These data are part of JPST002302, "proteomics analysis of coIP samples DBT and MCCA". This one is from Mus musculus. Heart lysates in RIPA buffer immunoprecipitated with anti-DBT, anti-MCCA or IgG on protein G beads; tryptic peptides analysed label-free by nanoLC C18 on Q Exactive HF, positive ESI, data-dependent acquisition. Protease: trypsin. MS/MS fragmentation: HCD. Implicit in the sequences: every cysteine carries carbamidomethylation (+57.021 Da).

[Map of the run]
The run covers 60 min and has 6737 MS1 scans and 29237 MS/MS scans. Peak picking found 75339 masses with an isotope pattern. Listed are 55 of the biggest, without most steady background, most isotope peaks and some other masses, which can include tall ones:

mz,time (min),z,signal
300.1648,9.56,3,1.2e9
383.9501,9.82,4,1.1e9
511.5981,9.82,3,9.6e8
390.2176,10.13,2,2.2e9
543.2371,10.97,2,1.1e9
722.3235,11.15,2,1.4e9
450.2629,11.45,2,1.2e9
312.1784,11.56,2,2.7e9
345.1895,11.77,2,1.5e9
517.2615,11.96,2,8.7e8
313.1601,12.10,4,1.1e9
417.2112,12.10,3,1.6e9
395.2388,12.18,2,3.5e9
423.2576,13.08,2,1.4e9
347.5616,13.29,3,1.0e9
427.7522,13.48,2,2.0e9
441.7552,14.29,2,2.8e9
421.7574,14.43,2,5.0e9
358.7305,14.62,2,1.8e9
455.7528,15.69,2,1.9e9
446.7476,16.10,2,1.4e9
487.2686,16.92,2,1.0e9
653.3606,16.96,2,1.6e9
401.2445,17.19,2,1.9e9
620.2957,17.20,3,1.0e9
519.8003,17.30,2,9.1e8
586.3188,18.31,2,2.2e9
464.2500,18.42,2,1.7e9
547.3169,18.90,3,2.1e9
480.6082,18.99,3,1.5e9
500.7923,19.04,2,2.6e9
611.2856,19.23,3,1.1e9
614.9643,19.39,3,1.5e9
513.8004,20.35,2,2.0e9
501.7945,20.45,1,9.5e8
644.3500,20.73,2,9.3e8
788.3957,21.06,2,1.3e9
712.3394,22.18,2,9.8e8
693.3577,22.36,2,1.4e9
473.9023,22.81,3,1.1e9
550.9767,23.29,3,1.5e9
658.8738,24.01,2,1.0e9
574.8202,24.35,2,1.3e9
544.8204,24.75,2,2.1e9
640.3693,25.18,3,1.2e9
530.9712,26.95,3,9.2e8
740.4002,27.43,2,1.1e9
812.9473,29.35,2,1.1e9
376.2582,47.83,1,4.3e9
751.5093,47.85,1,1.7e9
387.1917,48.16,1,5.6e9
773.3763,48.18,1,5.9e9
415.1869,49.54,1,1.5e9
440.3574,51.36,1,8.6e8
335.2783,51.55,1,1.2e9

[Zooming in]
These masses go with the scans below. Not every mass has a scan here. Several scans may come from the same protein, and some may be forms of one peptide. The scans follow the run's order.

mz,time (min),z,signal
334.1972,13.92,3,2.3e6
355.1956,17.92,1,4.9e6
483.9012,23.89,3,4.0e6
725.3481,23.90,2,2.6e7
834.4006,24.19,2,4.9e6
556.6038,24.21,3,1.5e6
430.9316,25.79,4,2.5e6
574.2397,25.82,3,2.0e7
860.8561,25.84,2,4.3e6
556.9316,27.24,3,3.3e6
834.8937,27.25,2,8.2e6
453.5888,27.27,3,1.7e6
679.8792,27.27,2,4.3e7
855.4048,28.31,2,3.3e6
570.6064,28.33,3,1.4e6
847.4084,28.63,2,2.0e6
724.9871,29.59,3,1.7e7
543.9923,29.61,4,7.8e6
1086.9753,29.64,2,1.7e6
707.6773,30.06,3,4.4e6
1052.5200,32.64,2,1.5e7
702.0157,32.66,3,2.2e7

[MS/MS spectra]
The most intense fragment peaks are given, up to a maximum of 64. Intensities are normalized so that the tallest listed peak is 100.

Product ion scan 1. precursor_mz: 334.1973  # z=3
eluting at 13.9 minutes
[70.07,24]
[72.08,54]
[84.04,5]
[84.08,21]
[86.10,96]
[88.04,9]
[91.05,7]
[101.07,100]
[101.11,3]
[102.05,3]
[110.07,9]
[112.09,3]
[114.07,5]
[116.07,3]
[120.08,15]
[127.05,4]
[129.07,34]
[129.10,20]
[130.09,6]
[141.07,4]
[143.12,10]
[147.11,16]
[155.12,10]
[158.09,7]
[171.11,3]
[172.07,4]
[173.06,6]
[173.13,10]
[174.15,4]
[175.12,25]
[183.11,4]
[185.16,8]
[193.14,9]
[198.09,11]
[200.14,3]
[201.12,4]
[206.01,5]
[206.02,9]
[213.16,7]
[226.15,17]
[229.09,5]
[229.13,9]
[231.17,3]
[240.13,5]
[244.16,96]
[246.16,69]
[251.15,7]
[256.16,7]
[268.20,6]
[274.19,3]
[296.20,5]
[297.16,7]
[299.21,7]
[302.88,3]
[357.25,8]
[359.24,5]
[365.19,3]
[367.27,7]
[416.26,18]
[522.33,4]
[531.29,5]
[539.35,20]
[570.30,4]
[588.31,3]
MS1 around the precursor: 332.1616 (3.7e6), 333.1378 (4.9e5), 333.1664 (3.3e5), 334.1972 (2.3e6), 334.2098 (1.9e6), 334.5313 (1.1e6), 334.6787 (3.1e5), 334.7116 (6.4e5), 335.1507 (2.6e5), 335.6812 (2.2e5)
Best match: VLSIGDGIAR
Confidence: 99%
Source protein: ATP synthase F(1) complex subunit alpha, mitochondrial (Atp5f1a, Q03265)
Annotated peaks: 72.08 V immonium, 86.10 L/I immonium, 88.04 D immonium, 112.09 R-NH3 immonium, 158.09 y1-NH3, 175.12 y1, 185.16 a2, 213.16 b2, 229.13 y2-NH3, 246.16 y2, 359.24 y3, 416.26 y4, 531.29 y5, 570.30 y6-H2O, 588.31 y6

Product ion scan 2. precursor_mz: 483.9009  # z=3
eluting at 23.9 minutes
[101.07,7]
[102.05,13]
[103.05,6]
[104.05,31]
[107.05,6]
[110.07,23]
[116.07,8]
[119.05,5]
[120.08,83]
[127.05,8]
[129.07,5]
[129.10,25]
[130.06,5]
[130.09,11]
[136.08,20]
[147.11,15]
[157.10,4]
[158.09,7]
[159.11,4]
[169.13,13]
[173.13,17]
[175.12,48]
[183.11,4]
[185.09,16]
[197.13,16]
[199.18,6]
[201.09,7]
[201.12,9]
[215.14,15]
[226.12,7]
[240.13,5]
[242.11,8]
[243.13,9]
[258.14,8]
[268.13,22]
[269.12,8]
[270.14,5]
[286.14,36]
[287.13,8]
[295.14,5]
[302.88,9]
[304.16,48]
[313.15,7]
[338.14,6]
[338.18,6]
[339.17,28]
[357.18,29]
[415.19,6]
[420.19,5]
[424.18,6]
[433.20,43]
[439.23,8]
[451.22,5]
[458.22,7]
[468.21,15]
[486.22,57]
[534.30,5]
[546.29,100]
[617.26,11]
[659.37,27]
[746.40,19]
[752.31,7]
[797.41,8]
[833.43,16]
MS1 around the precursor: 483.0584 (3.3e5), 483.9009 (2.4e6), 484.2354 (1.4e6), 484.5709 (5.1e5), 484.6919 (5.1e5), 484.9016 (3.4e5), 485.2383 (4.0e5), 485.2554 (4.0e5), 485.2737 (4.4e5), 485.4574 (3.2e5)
Best match: [Delta:H(2)C(2)]-TGTAEMSSILEER
Confidence: 90%
Source protein: ATP synthase F(1) complex subunit alpha, mitochondrial (Atp5f1a, Q03265)
Annotated peaks: 102.05 E immonium, 104.05 M immonium, 157.10 a2, 158.09 y1-NH3, 173.13 int(SI-CO), 175.12 y1, 183.11 int(SI-H2O), 185.09 b2, 201.09 int(AE), 201.12 int(SI), 215.14 int(LE-CO), 243.13 int(LE), 258.14 a3, 268.13 b3-H2O, 286.14 b3, 287.13 y2-NH3, 304.16 y2, 339.17 b4-H2O, 357.18 b4, 415.19 y3-H2O, 433.20 y3, 458.22 a5, 468.21 b5-H2O, 486.22 b5, 546.29 y4, 617.26 b6, 659.37 y5, 746.40 y6, 833.43 y7

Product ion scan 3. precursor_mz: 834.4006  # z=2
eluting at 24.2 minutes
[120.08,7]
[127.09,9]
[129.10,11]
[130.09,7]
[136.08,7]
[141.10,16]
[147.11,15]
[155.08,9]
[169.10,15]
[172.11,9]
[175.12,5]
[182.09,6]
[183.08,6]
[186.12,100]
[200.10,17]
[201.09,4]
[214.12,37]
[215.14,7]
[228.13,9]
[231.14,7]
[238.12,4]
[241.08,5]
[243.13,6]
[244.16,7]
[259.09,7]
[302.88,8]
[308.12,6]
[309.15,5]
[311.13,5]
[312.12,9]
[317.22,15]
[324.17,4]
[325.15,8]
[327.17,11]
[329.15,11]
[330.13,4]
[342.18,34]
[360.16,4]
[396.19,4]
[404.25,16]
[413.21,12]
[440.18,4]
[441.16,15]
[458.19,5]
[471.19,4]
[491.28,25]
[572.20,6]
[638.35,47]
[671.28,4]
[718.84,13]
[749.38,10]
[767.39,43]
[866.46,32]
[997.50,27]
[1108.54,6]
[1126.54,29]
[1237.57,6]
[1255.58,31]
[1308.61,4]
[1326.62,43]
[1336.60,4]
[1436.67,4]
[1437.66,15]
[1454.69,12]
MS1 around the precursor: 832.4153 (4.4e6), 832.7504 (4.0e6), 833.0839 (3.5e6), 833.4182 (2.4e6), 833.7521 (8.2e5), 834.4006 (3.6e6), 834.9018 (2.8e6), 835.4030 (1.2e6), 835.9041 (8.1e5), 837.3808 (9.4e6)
Best match: NVQAEEMVEFSSGLK
Confidence: 99%
Source protein: ATP synthase F(1) complex subunit alpha, mitochondrial (Atp5f1a, Q03265)
Annotated peaks: 120.08 F immonium, 129.10 y1-H2O, 130.09 y1-NH3, 147.11 y1, 172.11 int(QA-CO), 183.08 int(AE-H2O), 186.12 a2, 200.10 int(QA), 201.09 int(AE), 214.12 b2, 228.13 int(VQ), 241.08 int(EE-H2O), 259.09 int(EE), 311.13 int(QAE-H2O), 312.12 int(AEE-H2O), 317.22 y3, 324.17 b3-H2O, 325.15 b3-NH3, 329.15 int(QAE), 330.13 int(AEE), 342.18 b3, 360.16 int(EMV), 396.19 b4-NH3, 404.25 y4, 413.21 b4, 458.19 int(QAEE), 491.28 y5, 638.35 y6, 718.84 y13-H2O 2+, 749.38 y7-H2O, 767.39 y7, 866.46 y8, 997.50 y9, 1108.54 y10-H2O, 1126.54 y10, 1237.57 y11-H2O, 1255.58 y11, 1308.61 y12-H2O, 1326.62 y12, 1436.67 y13-H2O, 1437.66 y13-NH3, 1454.69 y13

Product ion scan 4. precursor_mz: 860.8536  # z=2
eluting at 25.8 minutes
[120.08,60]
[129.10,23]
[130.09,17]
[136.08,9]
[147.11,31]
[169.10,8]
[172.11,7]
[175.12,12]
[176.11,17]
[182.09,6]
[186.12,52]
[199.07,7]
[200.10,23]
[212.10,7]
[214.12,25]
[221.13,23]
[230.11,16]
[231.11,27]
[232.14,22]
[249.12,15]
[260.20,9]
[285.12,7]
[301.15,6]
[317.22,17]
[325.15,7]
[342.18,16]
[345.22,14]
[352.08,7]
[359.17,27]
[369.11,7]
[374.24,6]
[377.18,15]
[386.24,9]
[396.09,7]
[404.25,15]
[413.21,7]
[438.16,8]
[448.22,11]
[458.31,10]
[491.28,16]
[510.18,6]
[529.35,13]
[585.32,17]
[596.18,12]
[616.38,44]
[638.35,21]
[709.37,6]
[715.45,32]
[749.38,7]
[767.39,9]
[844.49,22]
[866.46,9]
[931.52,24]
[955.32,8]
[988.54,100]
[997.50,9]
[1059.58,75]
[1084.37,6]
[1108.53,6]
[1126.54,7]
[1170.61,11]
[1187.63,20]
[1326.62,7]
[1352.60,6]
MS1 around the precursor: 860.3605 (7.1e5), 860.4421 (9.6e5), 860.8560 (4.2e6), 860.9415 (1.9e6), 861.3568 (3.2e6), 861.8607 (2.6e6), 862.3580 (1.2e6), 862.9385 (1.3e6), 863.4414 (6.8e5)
Against scan 3, the neutral mass is about 52.91 Da heavier. The peaks in common include scan 3's y3, y4, y5, y6, y7, y8, y9 and y10.
Best match: NVQAEEMVEFSSGLK with an iron(III) ion in place of three protons (+52.911 Da) (unlocalised)
Confidence: 90%
Source protein: ATP synthase F(1) complex subunit alpha, mitochondrial (Atp5f1a, Q03265)
Annotated peaks: 120.08 F immonium, 129.10 y1-H2O, 130.09 y1-NH3, 147.11 y1, 186.12 a2, 214.12 b2, 260.20 y2, 317.22 y3, 325.15 b3-NH3, 342.18 b3, 386.24 y4-H2O, 404.25 y4, 413.21 b4, 491.28 y5, 638.35 y6, 749.38 y7-H2O, 767.39 y7, 866.46 y8, 997.50 y9, 1108.53 y10-H2O, 1126.54 y10

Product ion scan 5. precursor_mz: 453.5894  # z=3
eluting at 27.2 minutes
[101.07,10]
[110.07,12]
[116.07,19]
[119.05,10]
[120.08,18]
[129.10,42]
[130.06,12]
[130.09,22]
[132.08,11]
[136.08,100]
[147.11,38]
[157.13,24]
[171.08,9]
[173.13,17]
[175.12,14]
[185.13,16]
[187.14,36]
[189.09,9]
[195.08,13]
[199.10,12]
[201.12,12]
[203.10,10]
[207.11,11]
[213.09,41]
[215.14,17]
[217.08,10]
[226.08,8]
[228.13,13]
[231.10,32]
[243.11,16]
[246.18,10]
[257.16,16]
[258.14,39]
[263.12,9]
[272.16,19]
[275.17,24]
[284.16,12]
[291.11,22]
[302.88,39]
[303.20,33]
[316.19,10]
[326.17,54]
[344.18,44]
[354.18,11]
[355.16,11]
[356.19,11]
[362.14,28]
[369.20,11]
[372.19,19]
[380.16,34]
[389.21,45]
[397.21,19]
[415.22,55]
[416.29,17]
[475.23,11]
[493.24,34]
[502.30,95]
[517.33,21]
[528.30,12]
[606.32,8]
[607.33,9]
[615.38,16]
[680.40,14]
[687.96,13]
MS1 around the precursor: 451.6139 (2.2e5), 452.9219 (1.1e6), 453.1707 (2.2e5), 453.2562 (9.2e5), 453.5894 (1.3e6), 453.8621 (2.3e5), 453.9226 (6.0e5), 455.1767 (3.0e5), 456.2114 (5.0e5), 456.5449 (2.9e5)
Best match: [Acetyl]-TSIAIDTIINQK
Confidence: 90%
Source protein: ATP synthase F(1) complex subunit alpha, mitochondrial (Atp5f1a, Q03265)
Annotated peaks: 101.07 Q immonium, 116.07 a1, 129.10 y1-H2O, 130.09 y1-NH3, 147.11 y1, 157.13 int(IA-CO), 173.13 int(SI-CO), 185.13 int(IA), 187.14 int(TI-CO), 189.09 int(DT-CO), 201.12 int(SI), 203.10 a2, 213.09 b2-H2O, 215.14 int(TI), 217.08 int(DT), 228.13 int(IN), 231.10 b2, 243.11 int(NQ), 257.16 y2-H2O, 258.14 y2-NH3, 272.16 int(SIA), 275.17 y2, 316.19 a3, 326.17 b3-H2O, 344.18 b3, 356.19 int(INQ), 372.19 y3-NH3, 389.21 y3, 397.21 b4-H2O, 415.22 b4, 502.30 y4, 528.30 b5, 615.38 y5

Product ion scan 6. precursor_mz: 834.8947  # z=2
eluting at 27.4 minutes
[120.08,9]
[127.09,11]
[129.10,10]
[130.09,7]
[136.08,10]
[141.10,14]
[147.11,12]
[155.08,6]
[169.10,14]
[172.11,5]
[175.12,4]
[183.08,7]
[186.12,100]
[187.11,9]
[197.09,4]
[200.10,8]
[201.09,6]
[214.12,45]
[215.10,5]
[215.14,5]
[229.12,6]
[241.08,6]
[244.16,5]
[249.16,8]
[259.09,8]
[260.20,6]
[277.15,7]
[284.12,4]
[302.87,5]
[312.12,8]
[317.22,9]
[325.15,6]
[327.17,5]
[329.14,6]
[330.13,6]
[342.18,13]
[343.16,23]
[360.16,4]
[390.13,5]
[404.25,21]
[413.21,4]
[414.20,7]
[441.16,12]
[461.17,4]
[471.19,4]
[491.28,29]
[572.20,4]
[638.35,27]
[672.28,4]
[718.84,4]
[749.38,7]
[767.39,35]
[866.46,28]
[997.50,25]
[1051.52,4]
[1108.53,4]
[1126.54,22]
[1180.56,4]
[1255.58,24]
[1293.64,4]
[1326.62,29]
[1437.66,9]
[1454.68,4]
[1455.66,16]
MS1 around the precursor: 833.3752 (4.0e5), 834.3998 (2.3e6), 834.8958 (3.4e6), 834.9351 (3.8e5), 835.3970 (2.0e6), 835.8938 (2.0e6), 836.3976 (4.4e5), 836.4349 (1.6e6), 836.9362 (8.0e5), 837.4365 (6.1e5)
Relative to scan 3, this peptide measures about 0.99 Da heavier. The peaks in common include that scan's y5, y6, y7, y8, y9, y10, y11 and y12. Shifted by that mass: that scan's b3 to 343.16, b4 to 414.20, y13 to 1455.66.
Best match: NVQ[Deamidated]AEEMVEFSSGLK
Confidence: 90%
Source protein: ATP synthase F(1) complex subunit alpha, mitochondrial (Atp5f1a, Q03265)
Annotated peaks: 120.08 F immonium, 129.10 y1-H2O, 130.09 y1-NH3, 147.11 y1, 186.12 a2, 197.09 b2-NH3, 201.09 int(Q[Deamidated]A), 214.12 b2, 229.12 int(VQ[Deamidated]), 241.08 int(EE-H2O), 259.09 int(EE), 260.20 y2, 312.12 int(Q[Deamidated]AE-H2O), 317.22 y3, 325.15 b3-H2O, 330.13 int(Q[Deamidated]AE), 343.16 b3, 360.16 int(EMV), 390.13 int(EEM), 404.25 y4, 414.20 b4, 461.17 int(AEEM), 491.28 y5, 638.35 y6, 672.28 b6, 749.38 y7-H2O, 767.39 y7, 866.46 y8, 997.50 y9, 1108.53 y10-H2O, 1126.54 y10, 1255.58 y11, 1326.62 y12, 1437.66 y13-H2O, 1455.66 y13

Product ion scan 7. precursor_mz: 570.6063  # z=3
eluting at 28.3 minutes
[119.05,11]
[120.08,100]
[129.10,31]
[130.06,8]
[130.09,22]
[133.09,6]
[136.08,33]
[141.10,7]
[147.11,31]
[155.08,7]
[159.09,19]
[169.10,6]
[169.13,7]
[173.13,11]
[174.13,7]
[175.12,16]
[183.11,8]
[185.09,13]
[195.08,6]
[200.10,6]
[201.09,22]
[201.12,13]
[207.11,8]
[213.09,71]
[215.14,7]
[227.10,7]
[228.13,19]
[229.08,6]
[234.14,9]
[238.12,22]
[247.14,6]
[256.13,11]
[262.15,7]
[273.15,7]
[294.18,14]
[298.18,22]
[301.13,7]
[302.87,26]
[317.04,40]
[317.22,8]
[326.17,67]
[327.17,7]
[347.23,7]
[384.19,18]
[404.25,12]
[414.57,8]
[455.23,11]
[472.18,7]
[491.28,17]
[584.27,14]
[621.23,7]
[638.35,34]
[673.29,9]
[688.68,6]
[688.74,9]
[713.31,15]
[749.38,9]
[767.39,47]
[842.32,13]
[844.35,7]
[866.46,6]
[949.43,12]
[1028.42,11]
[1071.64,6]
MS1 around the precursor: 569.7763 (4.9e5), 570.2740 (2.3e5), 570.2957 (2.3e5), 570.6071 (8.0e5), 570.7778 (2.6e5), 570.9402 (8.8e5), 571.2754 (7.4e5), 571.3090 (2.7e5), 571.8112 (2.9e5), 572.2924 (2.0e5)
Compared with scan 3, this peptide measures about 42.01 Da heavier. Recurring here: scan 3's y1, y3, y4, y5, y6, y7 and y8. Shifted by that mass: that scan's b2 to 256.13, b3 to 384.19, b4 to 455.23.
Best match: [Acetyl]-NVQAEEMVEFSSGLK
Confidence: 85%
Not ruled out: none of these, 15%
Source protein: ATP synthase F(1) complex subunit alpha, mitochondrial (Atp5f1a, Q03265)
Annotated peaks: 120.08 F immonium, 129.10 y1-H2O, 130.09 y1-NH3, 147.11 y1, 228.13 a2, 238.12 b2-H2O, 256.13 b2, 317.22 y3, 384.19 b3, 404.25 y4, 455.23 b4, 491.28 y5, 584.27 b5, 638.35 y6, 713.31 b6, 749.38 y7-H2O, 767.39 y7, 844.35 b7, 866.46 y8

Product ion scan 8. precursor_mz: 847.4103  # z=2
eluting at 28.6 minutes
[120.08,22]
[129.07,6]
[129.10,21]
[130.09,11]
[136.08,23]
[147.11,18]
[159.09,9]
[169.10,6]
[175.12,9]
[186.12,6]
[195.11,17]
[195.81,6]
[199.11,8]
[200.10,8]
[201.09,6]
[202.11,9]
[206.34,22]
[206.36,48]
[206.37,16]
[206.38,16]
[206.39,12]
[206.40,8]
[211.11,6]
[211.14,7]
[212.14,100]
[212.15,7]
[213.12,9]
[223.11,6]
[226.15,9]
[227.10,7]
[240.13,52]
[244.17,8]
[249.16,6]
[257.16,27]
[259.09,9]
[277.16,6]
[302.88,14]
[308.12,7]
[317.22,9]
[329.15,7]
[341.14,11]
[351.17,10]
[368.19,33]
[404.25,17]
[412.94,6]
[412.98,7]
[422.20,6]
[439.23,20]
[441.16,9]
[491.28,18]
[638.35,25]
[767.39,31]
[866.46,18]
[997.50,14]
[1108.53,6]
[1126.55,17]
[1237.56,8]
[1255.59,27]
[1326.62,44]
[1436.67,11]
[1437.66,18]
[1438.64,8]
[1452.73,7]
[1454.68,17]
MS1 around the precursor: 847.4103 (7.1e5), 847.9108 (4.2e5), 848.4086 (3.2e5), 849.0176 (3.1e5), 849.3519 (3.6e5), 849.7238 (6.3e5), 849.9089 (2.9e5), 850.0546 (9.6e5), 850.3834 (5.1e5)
Relative to scan 3, this peptide measures about 26.02 Da heavier. The peaks in common include that scan's y6, y7, y8, y9, y10, y11, y12 and y13. Shifted by that mass: that scan's b2 to 240.13, b3 to 368.19, b4 to 439.23.
Best match: [Delta:H(2)C(2)]-NVQAEEMVEFSSGLK
Confidence: 55%
Not ruled out: none of these, 45%
Source protein: ATP synthase F(1) complex subunit alpha, mitochondrial (Atp5f1a, Q03265), if the peptide is right
Annotated peaks: 120.08 F immonium, 129.10 y1-H2O, 130.09 y1-NH3, 147.11 y1, 200.10 int(QA), 201.09 int(AE), 212.14 a2, 223.11 b2-NH3, 240.13 b2, 259.09 int(EE), 317.22 y3, 329.15 int(QAE), 351.17 b3-NH3, 368.19 b3, 404.25 y4, 422.20 b4-NH3, 439.23 b4, 491.28 y5, 638.35 y6, 767.39 y7, 866.46 y8, 997.50 y9, 1108.53 y10-H2O, 1126.55 y10, 1255.59 y11, 1326.62 y12, 1436.67 y13-H2O, 1437.66 y13-NH3, 1454.68 y13

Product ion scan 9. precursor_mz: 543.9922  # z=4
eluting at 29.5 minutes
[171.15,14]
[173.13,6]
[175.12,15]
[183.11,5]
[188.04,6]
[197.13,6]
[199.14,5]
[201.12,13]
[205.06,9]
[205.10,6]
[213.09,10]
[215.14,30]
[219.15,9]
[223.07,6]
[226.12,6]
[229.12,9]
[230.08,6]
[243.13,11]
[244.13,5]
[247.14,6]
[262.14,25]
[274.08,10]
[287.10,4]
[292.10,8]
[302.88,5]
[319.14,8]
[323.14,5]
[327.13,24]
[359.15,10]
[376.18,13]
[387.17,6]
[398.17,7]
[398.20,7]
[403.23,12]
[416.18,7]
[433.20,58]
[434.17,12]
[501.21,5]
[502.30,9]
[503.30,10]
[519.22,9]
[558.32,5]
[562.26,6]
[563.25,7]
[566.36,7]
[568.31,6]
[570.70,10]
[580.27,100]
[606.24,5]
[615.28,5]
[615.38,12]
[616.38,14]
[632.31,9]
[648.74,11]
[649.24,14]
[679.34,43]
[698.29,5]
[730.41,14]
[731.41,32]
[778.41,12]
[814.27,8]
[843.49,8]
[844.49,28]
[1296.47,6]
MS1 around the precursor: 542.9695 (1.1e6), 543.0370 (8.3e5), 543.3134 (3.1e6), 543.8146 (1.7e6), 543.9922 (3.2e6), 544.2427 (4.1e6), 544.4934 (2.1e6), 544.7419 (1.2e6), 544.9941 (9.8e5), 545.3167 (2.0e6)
Best match: GM[Oxidation]SLNLEPDNVGVVVFGNDK, carrying an iron(III) ion in place of three protons (+52.911 Da) at an undetermined site
Confidence: 90%
Source protein: ATP synthase F(1) complex subunit alpha, mitochondrial (Atp5f1a, Q03265)
Annotated peaks: 171.15 int(VV-CO), 173.13 int(SL-CO), 183.11 int(SL-H2O), 199.14 int(VV), 201.12 int(SL), 205.06 b2, 205.10 int(FG), 213.09 int(PD), 219.15 int(VF-CO), 230.08 int(DN), 244.13 y2-H2O, 247.14 int(VF), 262.14 y2, 274.08 b3-H2O, 287.10 int(GND), 292.10 b3, 319.14 int(FGN), 327.13 int(PDN), 359.15 y3-NH3, 376.18 y3, 387.17 b4-H2O, 403.23 int(VVFG), 416.18 y4-NH3, 433.20 y4, 434.17 int(FGND), 501.21 b5-H2O, 519.22 b5, 562.26 y5-H2O, 563.25 y5-NH3, 568.31 b6-CH4SO, 580.27 y5, 615.28 b6-NH3, 632.31 b6, 679.34 y6, 778.41 y7, 1296.47 b12

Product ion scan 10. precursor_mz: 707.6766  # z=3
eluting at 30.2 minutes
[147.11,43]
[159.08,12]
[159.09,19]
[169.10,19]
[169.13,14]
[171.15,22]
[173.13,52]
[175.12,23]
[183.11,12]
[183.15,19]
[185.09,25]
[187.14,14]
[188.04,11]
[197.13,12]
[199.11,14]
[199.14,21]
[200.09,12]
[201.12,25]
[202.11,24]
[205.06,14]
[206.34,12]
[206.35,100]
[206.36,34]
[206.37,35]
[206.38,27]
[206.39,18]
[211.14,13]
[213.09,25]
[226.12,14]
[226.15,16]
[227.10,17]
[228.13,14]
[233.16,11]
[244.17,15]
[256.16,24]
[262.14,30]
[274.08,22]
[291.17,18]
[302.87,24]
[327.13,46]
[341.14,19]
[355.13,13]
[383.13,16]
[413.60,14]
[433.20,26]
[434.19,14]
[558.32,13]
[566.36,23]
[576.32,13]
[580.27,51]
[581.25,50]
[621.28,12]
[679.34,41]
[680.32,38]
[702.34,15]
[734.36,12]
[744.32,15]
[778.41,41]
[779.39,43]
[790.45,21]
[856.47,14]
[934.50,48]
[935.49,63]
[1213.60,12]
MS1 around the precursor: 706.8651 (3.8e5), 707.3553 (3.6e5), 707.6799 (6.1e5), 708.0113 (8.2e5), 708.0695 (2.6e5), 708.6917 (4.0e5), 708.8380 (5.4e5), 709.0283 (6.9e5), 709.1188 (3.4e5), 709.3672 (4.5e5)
Against scan 9, the neutral mass is about 51.93 Da lighter. Recurring here: that scan's b2, y2, y4, y5, y6 and y7.
Best match: GM[Oxidation]SLN[Deamidated]LEPDNVGVVVFGNDK
Confidence: 55%
Not ruled out: GM[Oxidation]SLNLEPDN[Deamidated]VGVVVFGNDK, 20%; GM[Oxidation]SLNLEPDNVGVVVFGN[Deamidated]DK, 10%; none of these, 15%
The peaks do not settle the modification site.
Source protein: ATP synthase F(1) complex subunit alpha, mitochondrial (Atp5f1a, Q03265)
Annotated peaks under the best match: 147.11 y1, 205.06 b2, 256.16 int(VGV), 262.14 y2, 274.08 b3-H2O, 327.13 int(PDN), 433.20 y4, 580.27 y5, 679.34 y6, 744.32 b7-H2O, 778.41 y7, 934.50 y9

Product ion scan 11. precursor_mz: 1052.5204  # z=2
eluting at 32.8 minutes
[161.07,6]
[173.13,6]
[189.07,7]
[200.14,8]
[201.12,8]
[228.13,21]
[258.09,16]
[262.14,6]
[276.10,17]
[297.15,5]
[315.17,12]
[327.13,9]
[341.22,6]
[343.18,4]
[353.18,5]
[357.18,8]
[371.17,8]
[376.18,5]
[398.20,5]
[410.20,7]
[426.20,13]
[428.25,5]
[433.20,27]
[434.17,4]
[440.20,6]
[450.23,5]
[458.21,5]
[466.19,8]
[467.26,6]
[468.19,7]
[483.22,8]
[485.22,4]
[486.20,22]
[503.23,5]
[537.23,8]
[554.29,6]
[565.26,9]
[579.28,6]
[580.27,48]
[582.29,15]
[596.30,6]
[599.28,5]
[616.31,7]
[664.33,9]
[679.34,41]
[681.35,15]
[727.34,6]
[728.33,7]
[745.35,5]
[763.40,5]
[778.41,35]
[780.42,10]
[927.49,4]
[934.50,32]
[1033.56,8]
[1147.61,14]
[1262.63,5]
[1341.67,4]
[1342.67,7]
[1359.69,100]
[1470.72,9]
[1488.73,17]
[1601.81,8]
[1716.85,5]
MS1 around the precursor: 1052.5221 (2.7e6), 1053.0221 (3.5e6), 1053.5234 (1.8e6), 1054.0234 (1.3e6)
Relative to scan 9, this peptide measures about 68.91 Da lighter. Recurring here: scan 9's y2, y3, y4, y5, y6 and y7.
Best match: GMSLNLEPDNVGVVVFGNDK
Confidence: 99%
Source protein: ATP synthase F(1) complex subunit alpha, mitochondrial (Atp5f1a, Q03265)
Annotated peaks: 161.07 a2, 173.13 int(SL-CO), 189.07 b2, 200.14 int(LN-CO), 201.12 int(SL), 228.13 int(LN), 258.09 b3-H2O, 262.14 y2, 276.10 b3, 297.15 int(SLN-H2O), 315.17 int(SLN), 327.13 int(PDN), 341.22 int(LNL), 357.18 int(NLE), 371.17 b4-H2O, 376.18 y3, 426.20 int(PDNV), 428.25 int(SLNL), 433.20 y4, 434.17 int(FGND), 483.22 int(PDNVG), 485.22 b5-H2O, 486.20 b5-NH3, 503.23 b5, 580.27 y5, 582.29 int(PDNVGV), 599.28 b6-NH3, 616.31 b6, 679.34 y6, 727.34 b7-H2O, 728.33 b7-NH3, 745.35 b7, 778.41 y7, 934.50 y9, 1033.56 y10, 1147.61 y11, 1262.63 y12, 1341.67 y13-H2O, 1342.67 y13-NH3, 1359.69 y13, 1470.72 y14-H2O, 1488.73 y14, 1601.81 y15

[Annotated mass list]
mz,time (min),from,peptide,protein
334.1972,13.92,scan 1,VLSIGDGIAR,Atp5f1a
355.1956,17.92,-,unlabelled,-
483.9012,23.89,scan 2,[Delta:H(2)C(2)]-TGTAEMSSILEER,Atp5f1a
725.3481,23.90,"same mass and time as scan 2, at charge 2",[Delta:H(2)C(2)]-TGTAEMSSILEER,Atp5f1a
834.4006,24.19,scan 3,NVQAEEMVEFSSGLK,Atp5f1a
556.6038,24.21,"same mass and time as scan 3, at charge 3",NVQAEEMVEFSSGLK,Atp5f1a
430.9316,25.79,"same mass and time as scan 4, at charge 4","NVQAEEMVEFSSGLK plus an iron(III) ion in place of three protons (+52.911 Da), site not determined",Atp5f1a
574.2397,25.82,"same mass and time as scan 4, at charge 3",NVQAEEMVEFSSGLK with an iron(III) ion in place of three protons (+52.911 Da); the site is not settled,Atp5f1a
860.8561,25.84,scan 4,"NVQAEEMVEFSSGLK, carrying an iron(III) ion in place of three protons (+52.911 Da) at an undetermined site",Atp5f1a
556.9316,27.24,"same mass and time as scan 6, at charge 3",NVQ[Deamidated]AEEMVEFSSGLK,Atp5f1a
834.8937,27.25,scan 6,NVQ[Deamidated]AEEMVEFSSGLK,Atp5f1a
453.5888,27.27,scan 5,[Acetyl]-TSIAIDTIINQK,Atp5f1a
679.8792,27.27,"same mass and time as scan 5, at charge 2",[Acetyl]-TSIAIDTIINQK,Atp5f1a
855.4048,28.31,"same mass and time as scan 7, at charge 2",[Acetyl]-NVQAEEMVEFSSGLK,Atp5f1a
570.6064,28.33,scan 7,[Acetyl]-NVQAEEMVEFSSGLK,Atp5f1a
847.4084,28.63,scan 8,[Delta:H(2)C(2)]-NVQAEEMVEFSSGLK (uncertain),"Atp5f1a, if the peptide is right"
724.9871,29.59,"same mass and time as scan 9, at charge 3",GM[Oxidation]SLNLEPDNVGVVVFGNDK with an iron(III) ion in place of three protons (+52.911 Da) (unlocalised),Atp5f1a
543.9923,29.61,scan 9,"GM[Oxidation]SLNLEPDNVGVVVFGNDK, carrying an iron(III) ion in place of three protons (+52.911 Da) at an undetermined site",Atp5f1a
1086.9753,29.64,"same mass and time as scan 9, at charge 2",GM[Oxidation]SLNLEPDNVGVVVFGNDK with an iron(III) ion in place of three protons (+52.911 Da) (unlocalised),Atp5f1a
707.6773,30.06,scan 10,GM[Oxidation]SLN[Deamidated]LEPDNVGVVVFGNDK (site uncertain),Atp5f1a
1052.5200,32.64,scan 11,GMSLNLEPDNVGVVVFGNDK,Atp5f1a
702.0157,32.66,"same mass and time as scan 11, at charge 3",GMSLNLEPDNVGVVVFGNDK,Atp5f1a

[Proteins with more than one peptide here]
- Scans 1, 2, 3, 4, 5, 6, 7, 9, 10 and 11: 5 peptides of ATP synthase F(1) complex subunit alpha, mitochondrial (Atp5f1a, Q03265). These scans cover residues 46-58, 74-83, 89-123 and 219-230 of its 553 residues. Scan 8 may belong here too.